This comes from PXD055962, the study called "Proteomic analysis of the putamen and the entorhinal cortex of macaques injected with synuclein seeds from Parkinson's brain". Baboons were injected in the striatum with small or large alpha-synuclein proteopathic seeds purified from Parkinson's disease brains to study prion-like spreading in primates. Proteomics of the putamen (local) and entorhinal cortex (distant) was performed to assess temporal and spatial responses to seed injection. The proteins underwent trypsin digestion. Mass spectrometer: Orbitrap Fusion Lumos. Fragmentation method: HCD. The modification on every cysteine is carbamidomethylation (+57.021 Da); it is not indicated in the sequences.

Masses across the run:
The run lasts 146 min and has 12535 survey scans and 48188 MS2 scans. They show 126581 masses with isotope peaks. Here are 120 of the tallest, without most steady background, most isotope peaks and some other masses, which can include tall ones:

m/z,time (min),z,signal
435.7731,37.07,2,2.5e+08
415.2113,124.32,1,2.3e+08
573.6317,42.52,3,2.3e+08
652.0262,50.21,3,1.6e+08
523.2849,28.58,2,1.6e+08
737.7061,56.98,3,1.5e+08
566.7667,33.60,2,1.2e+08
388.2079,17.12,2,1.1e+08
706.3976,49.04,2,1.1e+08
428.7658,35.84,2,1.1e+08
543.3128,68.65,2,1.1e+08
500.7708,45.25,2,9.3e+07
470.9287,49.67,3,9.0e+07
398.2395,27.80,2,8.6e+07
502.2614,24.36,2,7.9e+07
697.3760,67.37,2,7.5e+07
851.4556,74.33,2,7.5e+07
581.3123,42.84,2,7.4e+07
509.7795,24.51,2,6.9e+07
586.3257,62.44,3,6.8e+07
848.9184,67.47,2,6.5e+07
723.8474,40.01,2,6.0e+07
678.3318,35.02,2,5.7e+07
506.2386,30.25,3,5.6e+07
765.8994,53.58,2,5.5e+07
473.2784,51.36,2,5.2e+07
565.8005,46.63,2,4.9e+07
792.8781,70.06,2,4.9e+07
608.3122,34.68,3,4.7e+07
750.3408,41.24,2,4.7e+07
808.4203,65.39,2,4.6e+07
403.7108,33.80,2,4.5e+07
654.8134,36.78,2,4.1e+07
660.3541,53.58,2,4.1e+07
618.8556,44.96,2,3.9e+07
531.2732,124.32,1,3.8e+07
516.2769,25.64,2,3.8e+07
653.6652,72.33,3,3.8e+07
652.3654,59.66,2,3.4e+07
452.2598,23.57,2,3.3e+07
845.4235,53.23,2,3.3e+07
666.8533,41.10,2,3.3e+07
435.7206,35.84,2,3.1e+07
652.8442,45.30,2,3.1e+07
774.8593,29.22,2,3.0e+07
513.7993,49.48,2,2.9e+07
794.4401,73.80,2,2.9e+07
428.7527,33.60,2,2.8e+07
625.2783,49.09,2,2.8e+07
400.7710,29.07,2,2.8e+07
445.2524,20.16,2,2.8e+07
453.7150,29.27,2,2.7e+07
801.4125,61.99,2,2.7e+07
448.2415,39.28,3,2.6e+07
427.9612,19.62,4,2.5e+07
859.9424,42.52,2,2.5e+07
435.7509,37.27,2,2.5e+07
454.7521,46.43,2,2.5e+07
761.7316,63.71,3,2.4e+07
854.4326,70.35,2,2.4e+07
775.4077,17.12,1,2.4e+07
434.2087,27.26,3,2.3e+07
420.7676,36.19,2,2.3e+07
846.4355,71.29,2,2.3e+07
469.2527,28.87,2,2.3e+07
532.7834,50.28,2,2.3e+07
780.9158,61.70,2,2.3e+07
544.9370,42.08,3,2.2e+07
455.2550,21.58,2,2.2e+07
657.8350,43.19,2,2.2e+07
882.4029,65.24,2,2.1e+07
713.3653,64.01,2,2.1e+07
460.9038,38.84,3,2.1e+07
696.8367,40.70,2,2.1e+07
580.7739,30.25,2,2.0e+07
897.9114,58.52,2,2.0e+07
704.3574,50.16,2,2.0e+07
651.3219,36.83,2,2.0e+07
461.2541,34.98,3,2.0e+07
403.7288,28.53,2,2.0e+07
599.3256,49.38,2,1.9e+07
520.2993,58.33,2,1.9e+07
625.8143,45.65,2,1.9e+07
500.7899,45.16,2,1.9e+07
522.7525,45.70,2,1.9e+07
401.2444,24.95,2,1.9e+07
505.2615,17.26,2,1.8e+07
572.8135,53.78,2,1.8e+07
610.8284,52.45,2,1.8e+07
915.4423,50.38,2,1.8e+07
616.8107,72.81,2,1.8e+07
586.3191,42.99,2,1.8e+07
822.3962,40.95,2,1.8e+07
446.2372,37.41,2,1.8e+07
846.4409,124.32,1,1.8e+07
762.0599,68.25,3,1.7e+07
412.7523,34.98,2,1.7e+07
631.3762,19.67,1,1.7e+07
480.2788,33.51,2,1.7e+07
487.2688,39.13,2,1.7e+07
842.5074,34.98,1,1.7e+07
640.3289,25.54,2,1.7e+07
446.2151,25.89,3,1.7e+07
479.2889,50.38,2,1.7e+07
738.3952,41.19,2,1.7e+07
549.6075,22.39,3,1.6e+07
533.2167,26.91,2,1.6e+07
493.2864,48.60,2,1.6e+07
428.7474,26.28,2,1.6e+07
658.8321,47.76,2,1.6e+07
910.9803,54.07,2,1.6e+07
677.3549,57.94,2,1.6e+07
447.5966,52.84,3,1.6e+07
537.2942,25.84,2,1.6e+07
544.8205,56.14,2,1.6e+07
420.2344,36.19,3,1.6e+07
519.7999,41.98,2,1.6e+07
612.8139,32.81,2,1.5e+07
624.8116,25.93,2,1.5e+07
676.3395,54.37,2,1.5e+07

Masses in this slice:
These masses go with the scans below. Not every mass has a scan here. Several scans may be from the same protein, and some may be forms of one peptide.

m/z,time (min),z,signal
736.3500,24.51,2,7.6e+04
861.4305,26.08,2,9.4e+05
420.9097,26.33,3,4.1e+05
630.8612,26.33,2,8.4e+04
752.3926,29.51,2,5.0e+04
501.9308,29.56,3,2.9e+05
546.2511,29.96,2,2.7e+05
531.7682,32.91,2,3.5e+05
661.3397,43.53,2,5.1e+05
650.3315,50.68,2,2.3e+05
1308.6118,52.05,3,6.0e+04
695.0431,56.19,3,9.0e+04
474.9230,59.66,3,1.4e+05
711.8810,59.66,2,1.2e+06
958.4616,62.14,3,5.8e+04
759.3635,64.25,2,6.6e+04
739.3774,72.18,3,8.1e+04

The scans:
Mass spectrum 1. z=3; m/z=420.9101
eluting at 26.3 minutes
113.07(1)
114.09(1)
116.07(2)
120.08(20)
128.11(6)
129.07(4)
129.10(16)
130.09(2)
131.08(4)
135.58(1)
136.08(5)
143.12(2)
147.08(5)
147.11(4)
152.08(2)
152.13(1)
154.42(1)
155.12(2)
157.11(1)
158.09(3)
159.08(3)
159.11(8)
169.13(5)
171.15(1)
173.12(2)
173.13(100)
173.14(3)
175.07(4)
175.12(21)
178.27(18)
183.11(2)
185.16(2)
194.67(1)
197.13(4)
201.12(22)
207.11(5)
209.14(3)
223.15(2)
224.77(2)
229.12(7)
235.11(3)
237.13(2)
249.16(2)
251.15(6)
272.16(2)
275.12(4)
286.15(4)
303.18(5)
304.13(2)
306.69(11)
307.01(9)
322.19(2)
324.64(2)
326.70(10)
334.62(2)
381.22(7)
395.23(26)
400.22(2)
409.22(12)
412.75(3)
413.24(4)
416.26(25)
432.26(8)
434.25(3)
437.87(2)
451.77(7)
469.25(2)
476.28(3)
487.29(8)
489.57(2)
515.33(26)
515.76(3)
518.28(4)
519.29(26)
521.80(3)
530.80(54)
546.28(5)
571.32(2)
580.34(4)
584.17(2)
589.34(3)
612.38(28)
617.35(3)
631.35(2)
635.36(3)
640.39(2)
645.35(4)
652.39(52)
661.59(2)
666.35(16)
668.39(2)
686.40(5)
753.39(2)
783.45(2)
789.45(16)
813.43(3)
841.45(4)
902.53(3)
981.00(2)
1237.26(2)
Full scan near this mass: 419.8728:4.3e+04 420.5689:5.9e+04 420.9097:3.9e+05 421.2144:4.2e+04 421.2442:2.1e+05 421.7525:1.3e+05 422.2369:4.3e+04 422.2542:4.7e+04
Ions assigned:
175.12	y1
303.18	y2
416.26	y3
515.33	y4
652.39	y5
326.70	y5 2+
789.45	y6
395.23	y6 2+
902.53	y7
451.77	y7 2+
487.29	y8 2+
530.80	y9 2+
580.34	y10 2+
201.12	b2
157.11	y1-H2O
158.09	y1-NH3
286.15	y2-NH3
635.36	y5-NH3
521.80	y9-H2O 2+
183.11	b2-H2O
173.13	a2
131.08	internal-SA-CO
159.08	internal-SA
209.14	internal-HV-CO
223.15	internal-LH-CO
237.13	internal-HV
251.15	internal-LH
272.16	internal-SAL
275.12	internal-HH
322.19	internal-ALH
409.22	internal-SALH
Match: TVSALHHVLQR (confidence 0.99)
Source protein: Pyridoxal kinase (RRP1B, A0A096NIL7, Papio anubis)

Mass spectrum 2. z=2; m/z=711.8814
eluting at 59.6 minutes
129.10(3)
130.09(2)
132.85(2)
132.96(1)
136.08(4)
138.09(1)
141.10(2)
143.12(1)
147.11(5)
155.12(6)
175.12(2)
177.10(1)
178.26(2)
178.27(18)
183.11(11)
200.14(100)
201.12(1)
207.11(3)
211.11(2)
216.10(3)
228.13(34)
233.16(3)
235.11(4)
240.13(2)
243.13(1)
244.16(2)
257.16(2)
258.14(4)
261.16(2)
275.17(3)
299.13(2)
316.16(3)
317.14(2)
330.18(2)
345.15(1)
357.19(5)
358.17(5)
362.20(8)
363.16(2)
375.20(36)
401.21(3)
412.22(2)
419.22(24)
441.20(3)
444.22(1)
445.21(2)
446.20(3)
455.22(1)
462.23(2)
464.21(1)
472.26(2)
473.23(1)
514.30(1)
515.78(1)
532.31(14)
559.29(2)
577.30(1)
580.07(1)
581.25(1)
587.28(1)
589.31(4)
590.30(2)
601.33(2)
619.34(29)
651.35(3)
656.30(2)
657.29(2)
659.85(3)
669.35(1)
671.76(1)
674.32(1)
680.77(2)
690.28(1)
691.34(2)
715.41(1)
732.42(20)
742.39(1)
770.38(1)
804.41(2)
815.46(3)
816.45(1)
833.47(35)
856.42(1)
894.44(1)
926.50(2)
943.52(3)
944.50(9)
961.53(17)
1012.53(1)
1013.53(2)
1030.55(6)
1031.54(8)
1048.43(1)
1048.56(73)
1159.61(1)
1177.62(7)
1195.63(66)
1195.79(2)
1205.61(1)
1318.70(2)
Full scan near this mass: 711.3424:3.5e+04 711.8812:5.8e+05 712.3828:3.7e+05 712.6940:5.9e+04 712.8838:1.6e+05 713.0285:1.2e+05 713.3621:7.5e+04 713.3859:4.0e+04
Ions assigned:
147.11	y1
275.17	y2
362.20	y3
419.22	y4
532.31	y5
619.34	y6
732.42	y7
833.47	y8
961.53	y9
1048.56	y10
1195.63	y11
228.13	b2
375.20	b3
462.23	b4
590.30	b5
691.34	b6
129.10	y1-H2O
130.09	y1-NH3
257.16	y2-H2O
258.14	y2-NH3
401.21	y4-H2O
514.30	y5-H2O
601.33	y6-H2O
815.46	y8-H2O
816.45	y8-NH3
943.52	y9-H2O
944.50	y9-NH3
472.26	y9-H2O 2+
1030.55	y10-H2O
1031.54	y10-NH3
515.78	y10-H2O 2+
1177.62	y11-H2O
589.31	y11-H2O 2+
211.11	b2-NH3
357.19	b3-H2O
358.17	b3-NH3
444.22	b4-H2O
445.21	b4-NH3
674.32	b6-NH3
200.14	a2
183.11	internal-LS-H2O
201.12	internal-LS
207.11	internal-FS-CO
216.10	internal-SQ
233.16	internal-LF-CO
235.11	internal-FS
261.16	internal-LF
299.13	internal-SQT-H2O
317.14	internal-SQT
345.15	internal-FSQ-H2O
363.16	internal-FSQ
464.21	internal-FSQT
Match: NLFSQTLSLGSQK (confidence 0.99)
Source protein: NAD-dependent protein deacetylase (SIRT2, A0A0A0MVF2, Papio anubis)

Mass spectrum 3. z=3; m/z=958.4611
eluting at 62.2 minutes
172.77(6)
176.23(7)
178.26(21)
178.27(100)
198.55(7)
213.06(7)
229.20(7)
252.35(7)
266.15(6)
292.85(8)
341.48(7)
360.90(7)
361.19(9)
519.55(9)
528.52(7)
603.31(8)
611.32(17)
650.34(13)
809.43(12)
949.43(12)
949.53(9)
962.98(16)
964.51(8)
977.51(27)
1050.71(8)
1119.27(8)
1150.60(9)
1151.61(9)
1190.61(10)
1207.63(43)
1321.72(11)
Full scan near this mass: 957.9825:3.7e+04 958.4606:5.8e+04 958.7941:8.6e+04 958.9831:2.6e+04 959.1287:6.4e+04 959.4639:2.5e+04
Ions assigned:
611.32	y7
809.43	y9
977.51	y11
650.34	y15 2+
962.98	y22 2+
949.43	b8
266.15	internal-PPA
Match: EGYPLPYEPPATDGSPGPAPAPTPGPGAGR (confidence 0.60); something else (confidence 0.40)
Source protein: DLG associated protein 3 (DLGAP3, A0A2I3MCK6, Papio anubis), if the peptide is right

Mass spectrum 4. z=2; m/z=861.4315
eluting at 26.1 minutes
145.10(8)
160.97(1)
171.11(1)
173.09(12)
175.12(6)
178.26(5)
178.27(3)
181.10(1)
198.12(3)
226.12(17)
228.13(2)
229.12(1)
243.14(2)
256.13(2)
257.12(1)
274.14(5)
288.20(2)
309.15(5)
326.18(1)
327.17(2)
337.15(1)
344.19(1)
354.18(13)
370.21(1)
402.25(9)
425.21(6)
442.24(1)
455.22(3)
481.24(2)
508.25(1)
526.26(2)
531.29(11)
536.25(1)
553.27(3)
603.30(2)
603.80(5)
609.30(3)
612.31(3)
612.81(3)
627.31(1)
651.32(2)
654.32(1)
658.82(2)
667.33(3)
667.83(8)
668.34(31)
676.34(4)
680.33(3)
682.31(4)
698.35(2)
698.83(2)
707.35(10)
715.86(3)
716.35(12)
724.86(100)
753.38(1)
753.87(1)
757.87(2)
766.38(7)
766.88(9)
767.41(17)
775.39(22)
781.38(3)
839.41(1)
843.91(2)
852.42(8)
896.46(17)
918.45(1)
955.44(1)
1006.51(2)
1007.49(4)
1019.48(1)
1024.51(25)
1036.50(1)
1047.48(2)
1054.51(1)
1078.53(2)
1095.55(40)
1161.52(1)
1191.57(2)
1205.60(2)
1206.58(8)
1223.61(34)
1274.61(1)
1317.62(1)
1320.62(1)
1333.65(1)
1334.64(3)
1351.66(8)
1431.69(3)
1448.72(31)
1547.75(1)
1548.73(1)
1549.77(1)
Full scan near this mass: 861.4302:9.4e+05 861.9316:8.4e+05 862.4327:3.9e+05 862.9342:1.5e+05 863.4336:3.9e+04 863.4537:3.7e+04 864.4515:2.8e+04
Ions assigned: none
Match: no peptide assigned

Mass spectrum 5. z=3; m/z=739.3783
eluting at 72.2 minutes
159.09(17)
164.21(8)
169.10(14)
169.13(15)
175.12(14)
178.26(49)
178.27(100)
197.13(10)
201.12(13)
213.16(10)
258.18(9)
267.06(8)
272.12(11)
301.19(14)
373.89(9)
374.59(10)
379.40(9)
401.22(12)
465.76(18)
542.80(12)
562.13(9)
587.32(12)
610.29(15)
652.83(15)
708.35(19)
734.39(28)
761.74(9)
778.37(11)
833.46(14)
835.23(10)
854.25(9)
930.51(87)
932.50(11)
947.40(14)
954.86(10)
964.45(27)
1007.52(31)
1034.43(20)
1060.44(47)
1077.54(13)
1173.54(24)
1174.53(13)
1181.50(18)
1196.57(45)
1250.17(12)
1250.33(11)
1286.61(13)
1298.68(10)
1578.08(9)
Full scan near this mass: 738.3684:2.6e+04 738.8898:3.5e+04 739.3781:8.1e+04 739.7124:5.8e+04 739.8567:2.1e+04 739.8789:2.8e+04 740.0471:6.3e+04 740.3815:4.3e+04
Ions assigned:
175.12	y1
587.32	y5
734.39	y6
833.46	y7
930.51	y8
465.76	y8 2+
1060.44	b9
1173.54	b10
1286.61	b11
Match: FAADHFNQEILPVFLNANR (confidence 0.90)
Source protein: Aspartate--tRNA ligase, mitochondrial (DARS2, A0A096N1C4, Papio anubis)

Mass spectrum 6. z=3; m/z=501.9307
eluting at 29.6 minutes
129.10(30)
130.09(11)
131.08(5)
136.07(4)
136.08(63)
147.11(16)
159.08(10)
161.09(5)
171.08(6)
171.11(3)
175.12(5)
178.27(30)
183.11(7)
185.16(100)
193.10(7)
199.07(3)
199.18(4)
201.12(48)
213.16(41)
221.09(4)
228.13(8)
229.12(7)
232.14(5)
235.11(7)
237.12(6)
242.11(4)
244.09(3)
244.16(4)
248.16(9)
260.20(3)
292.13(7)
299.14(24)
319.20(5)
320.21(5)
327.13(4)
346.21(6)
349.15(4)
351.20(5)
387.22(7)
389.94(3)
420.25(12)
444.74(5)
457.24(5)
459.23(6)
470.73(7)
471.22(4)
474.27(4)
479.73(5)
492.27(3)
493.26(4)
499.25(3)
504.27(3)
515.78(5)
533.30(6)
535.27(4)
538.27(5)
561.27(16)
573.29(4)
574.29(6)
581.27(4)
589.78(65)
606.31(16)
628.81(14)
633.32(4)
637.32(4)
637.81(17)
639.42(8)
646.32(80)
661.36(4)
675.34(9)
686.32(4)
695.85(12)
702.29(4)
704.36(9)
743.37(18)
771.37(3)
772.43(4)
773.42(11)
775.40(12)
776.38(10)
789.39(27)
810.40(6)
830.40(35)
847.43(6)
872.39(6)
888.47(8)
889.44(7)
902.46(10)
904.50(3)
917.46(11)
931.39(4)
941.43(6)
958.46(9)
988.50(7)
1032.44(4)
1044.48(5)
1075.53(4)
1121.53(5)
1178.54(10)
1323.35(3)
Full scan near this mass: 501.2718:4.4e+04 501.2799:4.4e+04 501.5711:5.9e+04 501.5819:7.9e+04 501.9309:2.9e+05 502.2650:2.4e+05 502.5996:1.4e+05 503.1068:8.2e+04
Ions assigned:
147.11	y1
248.16	y2
319.20	y3
420.25	y4
535.27	y5
606.31	y6
743.37	y7
830.40	y8
958.46	y9
479.73	y9 2+
1121.53	y10
561.27	y10 2+
1178.54	y11
589.78	y11 2+
646.32	y12 2+
695.85	y13 2+
213.16	b2
129.10	y1-H2O
130.09	y1-NH3
941.43	y9-NH3
470.73	y9-H2O 2+
471.22	y9-NH3 2+
637.32	y12-H2O 2+
637.81	y12-NH3 2+
185.16	a2
171.11	internal-IG
193.10	internal-GY-CO
221.09	internal-GY
292.13	internal-YQ
349.15	internal-GYQ
136.08	immonium Y
Match: IVIGYQSHADTATK (confidence 0.99)
Source protein: Eukaryotic translation initiation factor 4E (EIF4E, A0A2I3LNQ4, Papio anubis)
Probably mixed in: INAAEIESR (2+, m/z 501.76): y1 175.12, b2 228.13, b5 499.25, y4 504.27, y5 633.32, y6 704.36, y7 775.40, y8 889.44

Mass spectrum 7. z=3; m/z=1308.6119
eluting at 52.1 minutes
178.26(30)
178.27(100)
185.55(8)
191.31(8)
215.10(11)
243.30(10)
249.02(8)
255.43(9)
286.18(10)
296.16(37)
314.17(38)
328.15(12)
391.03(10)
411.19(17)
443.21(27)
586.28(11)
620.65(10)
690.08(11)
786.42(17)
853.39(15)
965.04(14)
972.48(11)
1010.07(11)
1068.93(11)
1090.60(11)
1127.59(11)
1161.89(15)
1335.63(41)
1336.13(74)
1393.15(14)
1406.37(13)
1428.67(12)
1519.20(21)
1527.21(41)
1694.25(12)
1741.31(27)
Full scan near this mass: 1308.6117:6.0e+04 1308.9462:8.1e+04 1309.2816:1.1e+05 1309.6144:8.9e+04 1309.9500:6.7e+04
Ions assigned:
786.42	y6
1335.63	y23 2+
1527.21	y27 2+
1741.31	y31 2+
215.10	b2
314.17	b3
443.21	b4
296.16	b3-H2O
853.39	b8-H2O
286.18	a3
328.15	internal-PET
1336.13	y23 2+ isotope
Match: [Acetyl]-ATVEPETTPTANPPTTEEEKTESNQEVANPEHYIK (confidence 0.60); something else (confidence 0.40)
Source protein: Eukaryotic translation initiation factor 4E (EIF4E, A0A2I3LNQ4, Papio anubis), if the peptide is right

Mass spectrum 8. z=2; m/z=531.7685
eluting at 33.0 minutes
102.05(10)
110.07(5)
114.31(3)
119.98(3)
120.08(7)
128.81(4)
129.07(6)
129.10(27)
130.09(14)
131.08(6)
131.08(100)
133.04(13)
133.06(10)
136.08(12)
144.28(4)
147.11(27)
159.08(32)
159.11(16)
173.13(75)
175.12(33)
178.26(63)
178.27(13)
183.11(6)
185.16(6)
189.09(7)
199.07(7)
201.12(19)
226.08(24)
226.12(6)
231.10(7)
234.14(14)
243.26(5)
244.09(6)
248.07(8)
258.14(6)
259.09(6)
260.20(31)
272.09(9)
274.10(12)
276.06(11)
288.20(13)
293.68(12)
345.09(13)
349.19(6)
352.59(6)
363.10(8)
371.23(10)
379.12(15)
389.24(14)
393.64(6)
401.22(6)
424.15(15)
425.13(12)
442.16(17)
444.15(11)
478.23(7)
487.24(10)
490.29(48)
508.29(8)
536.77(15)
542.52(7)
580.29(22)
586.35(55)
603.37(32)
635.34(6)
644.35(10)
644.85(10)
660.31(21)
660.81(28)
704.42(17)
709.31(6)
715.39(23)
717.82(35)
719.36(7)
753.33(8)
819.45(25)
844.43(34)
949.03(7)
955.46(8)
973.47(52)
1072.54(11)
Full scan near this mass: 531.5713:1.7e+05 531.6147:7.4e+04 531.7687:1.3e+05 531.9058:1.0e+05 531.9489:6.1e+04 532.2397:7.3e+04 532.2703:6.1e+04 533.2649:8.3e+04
Ions assigned:
147.11	y1
260.20	y2
389.24	y3
490.29	y4
603.37	y5
704.42	y6
819.45	y7
244.09	b2
129.10	y1-H2O
130.09	y1-NH3
371.23	y3-H2O
586.35	y5-NH3
293.68	y5-NH3 2+
401.22	y7-H2O 2+
226.08	b2-H2O
442.16	b4-H2O
102.05	a1
Match: ENDTLTEIK (confidence 0.99)
Source protein: Tropomodulin 2 (TMOD2, A0A096NM39, Papio anubis)
Probably mixed in: SADCSVEEEPWKR (3+, m/z 531.57): b2 159.08, y1 175.12, b3 274.10, y5 715.39, y6 844.43, y7 973.47, y8 1072.54

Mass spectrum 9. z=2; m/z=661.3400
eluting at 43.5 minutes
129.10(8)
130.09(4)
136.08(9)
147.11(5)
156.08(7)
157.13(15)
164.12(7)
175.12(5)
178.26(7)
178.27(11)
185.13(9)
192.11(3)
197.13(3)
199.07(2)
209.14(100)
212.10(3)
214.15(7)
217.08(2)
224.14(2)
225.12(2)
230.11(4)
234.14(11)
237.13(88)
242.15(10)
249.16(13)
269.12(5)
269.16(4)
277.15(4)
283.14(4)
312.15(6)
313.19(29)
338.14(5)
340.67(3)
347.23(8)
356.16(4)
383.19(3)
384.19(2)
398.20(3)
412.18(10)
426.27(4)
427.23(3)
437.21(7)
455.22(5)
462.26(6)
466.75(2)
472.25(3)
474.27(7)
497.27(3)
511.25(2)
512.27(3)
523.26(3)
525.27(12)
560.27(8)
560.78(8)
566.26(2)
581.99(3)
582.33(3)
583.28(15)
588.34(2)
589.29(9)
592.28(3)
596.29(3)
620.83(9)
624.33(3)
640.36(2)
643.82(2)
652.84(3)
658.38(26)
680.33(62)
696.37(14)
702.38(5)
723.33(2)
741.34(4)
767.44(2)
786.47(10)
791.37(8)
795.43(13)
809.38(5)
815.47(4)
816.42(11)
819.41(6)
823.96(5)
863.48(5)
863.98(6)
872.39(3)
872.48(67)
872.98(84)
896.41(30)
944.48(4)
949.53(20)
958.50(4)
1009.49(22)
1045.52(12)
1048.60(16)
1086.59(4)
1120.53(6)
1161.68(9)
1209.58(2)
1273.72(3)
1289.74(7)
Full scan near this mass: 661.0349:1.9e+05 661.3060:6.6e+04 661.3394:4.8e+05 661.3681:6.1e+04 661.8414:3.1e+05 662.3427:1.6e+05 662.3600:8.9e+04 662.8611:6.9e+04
Ions assigned:
156.08	y1
269.16	y2
398.20	y3
583.28	y5
680.33	y6
340.67	y6 2+
809.38	y7
896.41	y8
1009.49	y9
185.13	b2
313.19	b3
426.27	b4
566.26	y5-NH3
791.37	y7-H2O
1120.53	y10-NH3
560.27	y10-H2O 2+
624.33	b6-H2O
157.13	a2
283.14	internal-PGQ
412.18	internal-EPGQ
525.27	internal-PGQEI
560.78	y10-H2O 2+ isotope
Match: ALQLSEPGQEIH (confidence 0.98)
Source protein: Transmembrane protein 126A (TMEM126A, A0A096N341, Papio anubis)
Probably mixed in: HVPGGGSVQIVYKPVDLSK (3+, m/z 660.70): y1 147.11, y2 234.14, b2 237.13, y3 347.23, y4 462.26, b7 592.28, y6 658.38, y7 786.47, b9 819.41, y8 949.53, y9 1048.60, y10 1161.68, y11 1289.74

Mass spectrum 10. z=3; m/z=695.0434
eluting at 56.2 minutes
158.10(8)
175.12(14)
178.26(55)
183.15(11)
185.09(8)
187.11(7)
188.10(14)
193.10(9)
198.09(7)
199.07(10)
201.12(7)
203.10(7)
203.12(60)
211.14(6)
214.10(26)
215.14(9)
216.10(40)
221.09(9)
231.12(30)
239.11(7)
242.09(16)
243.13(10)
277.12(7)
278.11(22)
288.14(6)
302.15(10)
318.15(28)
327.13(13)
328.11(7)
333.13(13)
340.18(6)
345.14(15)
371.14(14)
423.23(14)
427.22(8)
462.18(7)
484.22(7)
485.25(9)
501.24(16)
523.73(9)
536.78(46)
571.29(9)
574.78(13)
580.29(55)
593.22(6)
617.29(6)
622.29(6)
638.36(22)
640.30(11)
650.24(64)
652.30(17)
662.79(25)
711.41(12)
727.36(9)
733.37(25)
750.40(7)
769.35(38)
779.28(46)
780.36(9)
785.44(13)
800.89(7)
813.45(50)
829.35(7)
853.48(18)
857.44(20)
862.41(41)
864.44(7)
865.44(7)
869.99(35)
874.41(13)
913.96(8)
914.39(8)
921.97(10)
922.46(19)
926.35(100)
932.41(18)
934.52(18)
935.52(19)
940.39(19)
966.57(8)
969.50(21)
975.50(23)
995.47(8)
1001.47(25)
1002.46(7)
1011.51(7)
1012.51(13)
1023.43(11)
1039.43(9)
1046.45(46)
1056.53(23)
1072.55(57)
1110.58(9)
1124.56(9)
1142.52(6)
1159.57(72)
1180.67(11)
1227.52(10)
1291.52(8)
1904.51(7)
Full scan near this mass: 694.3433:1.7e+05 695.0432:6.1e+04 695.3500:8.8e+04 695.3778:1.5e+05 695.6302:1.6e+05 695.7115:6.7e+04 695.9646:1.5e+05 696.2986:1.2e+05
Ions assigned:
638.36	y6
853.48	y8
966.57	y9
1180.67	y11
711.41	y13 2+
813.45	y15 2+
869.99	y16 2+
934.52	y17 2+
216.10	b2
345.14	b3
198.09	b2-H2O
199.07	b2-NH3
327.13	b3-H2O
328.11	b3-NH3
188.10	a2
Match: NTEIGFLQDVLSKPHGTVK (confidence 0.90)
Source protein: Aspartate--tRNA ligase, mitochondrial (DARS2, A0A096N1C4, Papio anubis)
Probably mixed in: MVSPIESAEDLAK (2+, m/z 695.35): b2 231.12, b3 318.15, y7 733.37, y8 862.41, y9 975.50, y10 1072.55, y11 1159.57

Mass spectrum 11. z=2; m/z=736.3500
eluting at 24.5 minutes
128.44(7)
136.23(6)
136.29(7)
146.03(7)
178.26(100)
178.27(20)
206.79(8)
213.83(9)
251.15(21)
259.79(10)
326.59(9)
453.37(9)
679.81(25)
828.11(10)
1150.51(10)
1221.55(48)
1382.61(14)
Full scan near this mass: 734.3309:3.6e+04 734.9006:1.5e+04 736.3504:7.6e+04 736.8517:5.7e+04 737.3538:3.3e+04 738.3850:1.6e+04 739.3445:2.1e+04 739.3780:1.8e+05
Ions assigned:
1150.51	y10
1221.55	y11
679.81	y12 2+
251.15	b2
Match: LHAEGTECLQASR (confidence 0.90)
Source protein: Acylglycerol kinase, mitochondrial (AGK, A0A096NFB7, Papio anubis)

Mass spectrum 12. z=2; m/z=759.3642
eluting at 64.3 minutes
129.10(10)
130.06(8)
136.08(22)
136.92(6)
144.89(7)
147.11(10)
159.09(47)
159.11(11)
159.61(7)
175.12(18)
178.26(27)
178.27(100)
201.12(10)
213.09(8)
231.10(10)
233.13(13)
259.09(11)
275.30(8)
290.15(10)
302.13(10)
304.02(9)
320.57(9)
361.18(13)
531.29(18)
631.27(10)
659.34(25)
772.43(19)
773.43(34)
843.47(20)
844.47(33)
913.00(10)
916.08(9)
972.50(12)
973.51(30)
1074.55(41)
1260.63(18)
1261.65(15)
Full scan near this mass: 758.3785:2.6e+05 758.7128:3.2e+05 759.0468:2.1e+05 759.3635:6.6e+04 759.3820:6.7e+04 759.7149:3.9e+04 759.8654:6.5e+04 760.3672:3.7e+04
Ions assigned:
175.12	y1
290.15	y2
361.18	y3
531.29	y5
659.34	y6
772.43	y7
843.47	y8
972.50	y9
259.09	b2
231.10	a2
302.13	internal-TEA
159.09	immonium W
Match: EEWTEAIQAVADR (confidence 0.99)
Source protein: non-specific serine/threonine protein kinase (AKT3, A0A096MRG7, Papio anubis)

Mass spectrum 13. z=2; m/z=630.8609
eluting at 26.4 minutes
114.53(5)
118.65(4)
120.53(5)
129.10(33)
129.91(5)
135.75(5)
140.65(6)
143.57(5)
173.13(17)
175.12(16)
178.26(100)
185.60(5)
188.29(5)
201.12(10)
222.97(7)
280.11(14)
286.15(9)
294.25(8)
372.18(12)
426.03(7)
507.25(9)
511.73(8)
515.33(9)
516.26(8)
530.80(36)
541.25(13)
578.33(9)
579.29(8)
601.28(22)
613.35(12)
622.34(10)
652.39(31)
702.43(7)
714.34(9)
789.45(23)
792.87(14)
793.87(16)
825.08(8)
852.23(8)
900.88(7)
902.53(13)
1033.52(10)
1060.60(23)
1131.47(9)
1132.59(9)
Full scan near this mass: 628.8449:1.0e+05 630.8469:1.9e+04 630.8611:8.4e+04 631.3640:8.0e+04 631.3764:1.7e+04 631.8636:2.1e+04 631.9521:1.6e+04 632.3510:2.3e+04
Same neutral mass as scan 1, at another charge and at about the same time. Shared peaks include scan 1's b2, y1, y4, y5, y6, y7 and y9 2+.
Ions assigned:
175.12	y1
515.33	y4
652.39	y5
789.45	y6
902.53	y7
1060.60	y9
530.80	y9 2+
201.12	b2
286.15	y2-NH3
173.13	a2
Match: TVSALHHVLQR (confidence 0.99)
Source protein: Pyridoxal kinase (RRP1B, A0A096NIL7, Papio anubis)

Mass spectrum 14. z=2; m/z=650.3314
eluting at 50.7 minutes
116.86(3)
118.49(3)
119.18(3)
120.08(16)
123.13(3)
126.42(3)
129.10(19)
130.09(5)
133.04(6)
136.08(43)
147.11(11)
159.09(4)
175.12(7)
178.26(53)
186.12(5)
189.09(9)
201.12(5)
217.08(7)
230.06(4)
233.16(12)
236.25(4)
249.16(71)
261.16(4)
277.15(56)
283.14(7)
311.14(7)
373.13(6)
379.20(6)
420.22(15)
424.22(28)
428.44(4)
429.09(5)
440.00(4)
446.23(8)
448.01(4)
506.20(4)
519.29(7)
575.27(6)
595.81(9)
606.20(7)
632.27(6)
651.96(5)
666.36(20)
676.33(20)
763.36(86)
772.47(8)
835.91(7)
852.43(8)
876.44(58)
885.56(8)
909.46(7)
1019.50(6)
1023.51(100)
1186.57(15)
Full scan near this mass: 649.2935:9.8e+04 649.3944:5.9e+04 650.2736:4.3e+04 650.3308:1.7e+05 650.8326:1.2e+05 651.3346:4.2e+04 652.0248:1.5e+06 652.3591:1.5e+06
Ions assigned:
175.12	y1
446.23	y4
575.27	y5
676.33	y6
763.36	y7
876.44	y8
1023.51	y9
1186.57	y10
277.15	b2
424.22	b3
249.16	a2
189.09	internal-ST
201.12	internal-LS
217.08	internal-ES
233.16	internal-FL-CO
261.16	internal-FL
283.14	internal-YF-CO
311.14	internal-YF
120.08	immonium F
136.08	immonium Y
Match: IYFLSTESSPR (confidence 0.99)
Source protein: Dipeptidyl peptidase like 10 (DPP10, A0A2I3N9R2, Papio anubis)

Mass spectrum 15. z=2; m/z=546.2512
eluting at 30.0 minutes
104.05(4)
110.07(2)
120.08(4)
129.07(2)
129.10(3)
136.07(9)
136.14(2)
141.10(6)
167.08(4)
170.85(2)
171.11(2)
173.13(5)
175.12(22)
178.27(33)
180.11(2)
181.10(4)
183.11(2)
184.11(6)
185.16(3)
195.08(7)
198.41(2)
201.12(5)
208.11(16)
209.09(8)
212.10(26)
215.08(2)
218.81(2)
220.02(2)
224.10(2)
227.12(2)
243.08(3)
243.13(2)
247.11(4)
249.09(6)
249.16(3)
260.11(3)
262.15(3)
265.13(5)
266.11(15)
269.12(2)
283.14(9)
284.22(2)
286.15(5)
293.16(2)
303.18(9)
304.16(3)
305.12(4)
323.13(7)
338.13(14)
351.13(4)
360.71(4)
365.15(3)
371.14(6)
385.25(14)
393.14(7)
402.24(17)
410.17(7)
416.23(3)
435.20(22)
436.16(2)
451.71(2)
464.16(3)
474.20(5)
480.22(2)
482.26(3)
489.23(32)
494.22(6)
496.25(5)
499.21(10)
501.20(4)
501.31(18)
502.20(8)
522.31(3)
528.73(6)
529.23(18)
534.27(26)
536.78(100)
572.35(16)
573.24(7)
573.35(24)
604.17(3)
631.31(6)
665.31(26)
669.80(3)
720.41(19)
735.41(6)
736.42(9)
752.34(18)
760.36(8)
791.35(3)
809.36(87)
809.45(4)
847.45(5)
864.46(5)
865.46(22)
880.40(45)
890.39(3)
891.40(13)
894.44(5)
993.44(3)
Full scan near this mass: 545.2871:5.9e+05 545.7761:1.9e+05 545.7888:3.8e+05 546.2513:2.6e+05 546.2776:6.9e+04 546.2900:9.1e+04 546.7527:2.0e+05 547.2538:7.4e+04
Ions assigned:
175.12	y1
304.16	y2
435.20	y3
534.27	y4
665.31	y5
752.34	y6
809.36	y7
880.40	y8
489.23	y9 2+
212.10	b2
283.14	b3
286.15	y2-H2O
791.35	y7-H2O
480.22	y9-H2O 2+
195.08	b2-NH3
265.13	b3-H2O
266.11	b3-NH3
323.13	b4-NH3
410.17	b5-NH3
184.11	a2
104.05	immonium M
Match: NPAGSMVMER (confidence 0.99)
Source protein: Pyridoxal kinase (RRP1B, A0A096NIL7, Papio anubis)
Probably mixed in: QPEYAVVQR (2+, m/z 545.29): y2 303.18, y3 402.24, y4 501.31, y5 572.35, y6 735.41, y7 864.46

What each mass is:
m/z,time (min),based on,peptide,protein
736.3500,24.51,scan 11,LHAEGTECLQASR,AGK
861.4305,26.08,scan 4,unlabelled,-
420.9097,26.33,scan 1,TVSALHHVLQR,RRP1B
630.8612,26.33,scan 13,TVSALHHVLQR,RRP1B
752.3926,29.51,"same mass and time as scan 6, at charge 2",IVIGYQSHADTATK,EIF4E
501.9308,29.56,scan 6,IVIGYQSHADTATK,EIF4E
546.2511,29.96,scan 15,NPAGSMVMER,RRP1B
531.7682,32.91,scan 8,ENDTLTEIK,TMOD2
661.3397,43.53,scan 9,ALQLSEPGQEIH,TMEM126A
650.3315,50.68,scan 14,IYFLSTESSPR,DPP10
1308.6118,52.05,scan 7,[Acetyl]-ATVEPETTPTANPPTTEEEKTESNQEVANPEHYIK (uncertain),"EIF4E, if the peptide is right"
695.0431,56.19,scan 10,NTEIGFLQDVLSKPHGTVK,DARS2
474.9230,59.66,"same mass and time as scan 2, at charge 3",NLFSQTLSLGSQK,SIRT2
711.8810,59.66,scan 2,NLFSQTLSLGSQK,SIRT2
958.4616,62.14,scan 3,EGYPLPYEPPATDGSPGPAPAPTPGPGAGR (uncertain),"DLGAP3, if the peptide is right"
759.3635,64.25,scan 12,EEWTEAIQAVADR,AKT3
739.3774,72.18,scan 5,FAADHFNQEILPVFLNANR,DARS2

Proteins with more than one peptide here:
- Scans 1, 13 and 15: 2 peptides of Pyridoxal kinase (RRP1B, A0A096NIL7, Papio anubis). These scans cover residues 207-216 and 257-267 of its 310 residues.
- Scans 5 and 10: 2 peptides of Aspartate--tRNA ligase, mitochondrial (DARS2, A0A096N1C4, Papio anubis). These scans cover residues 350-368 and 390-408 of its 645 residues.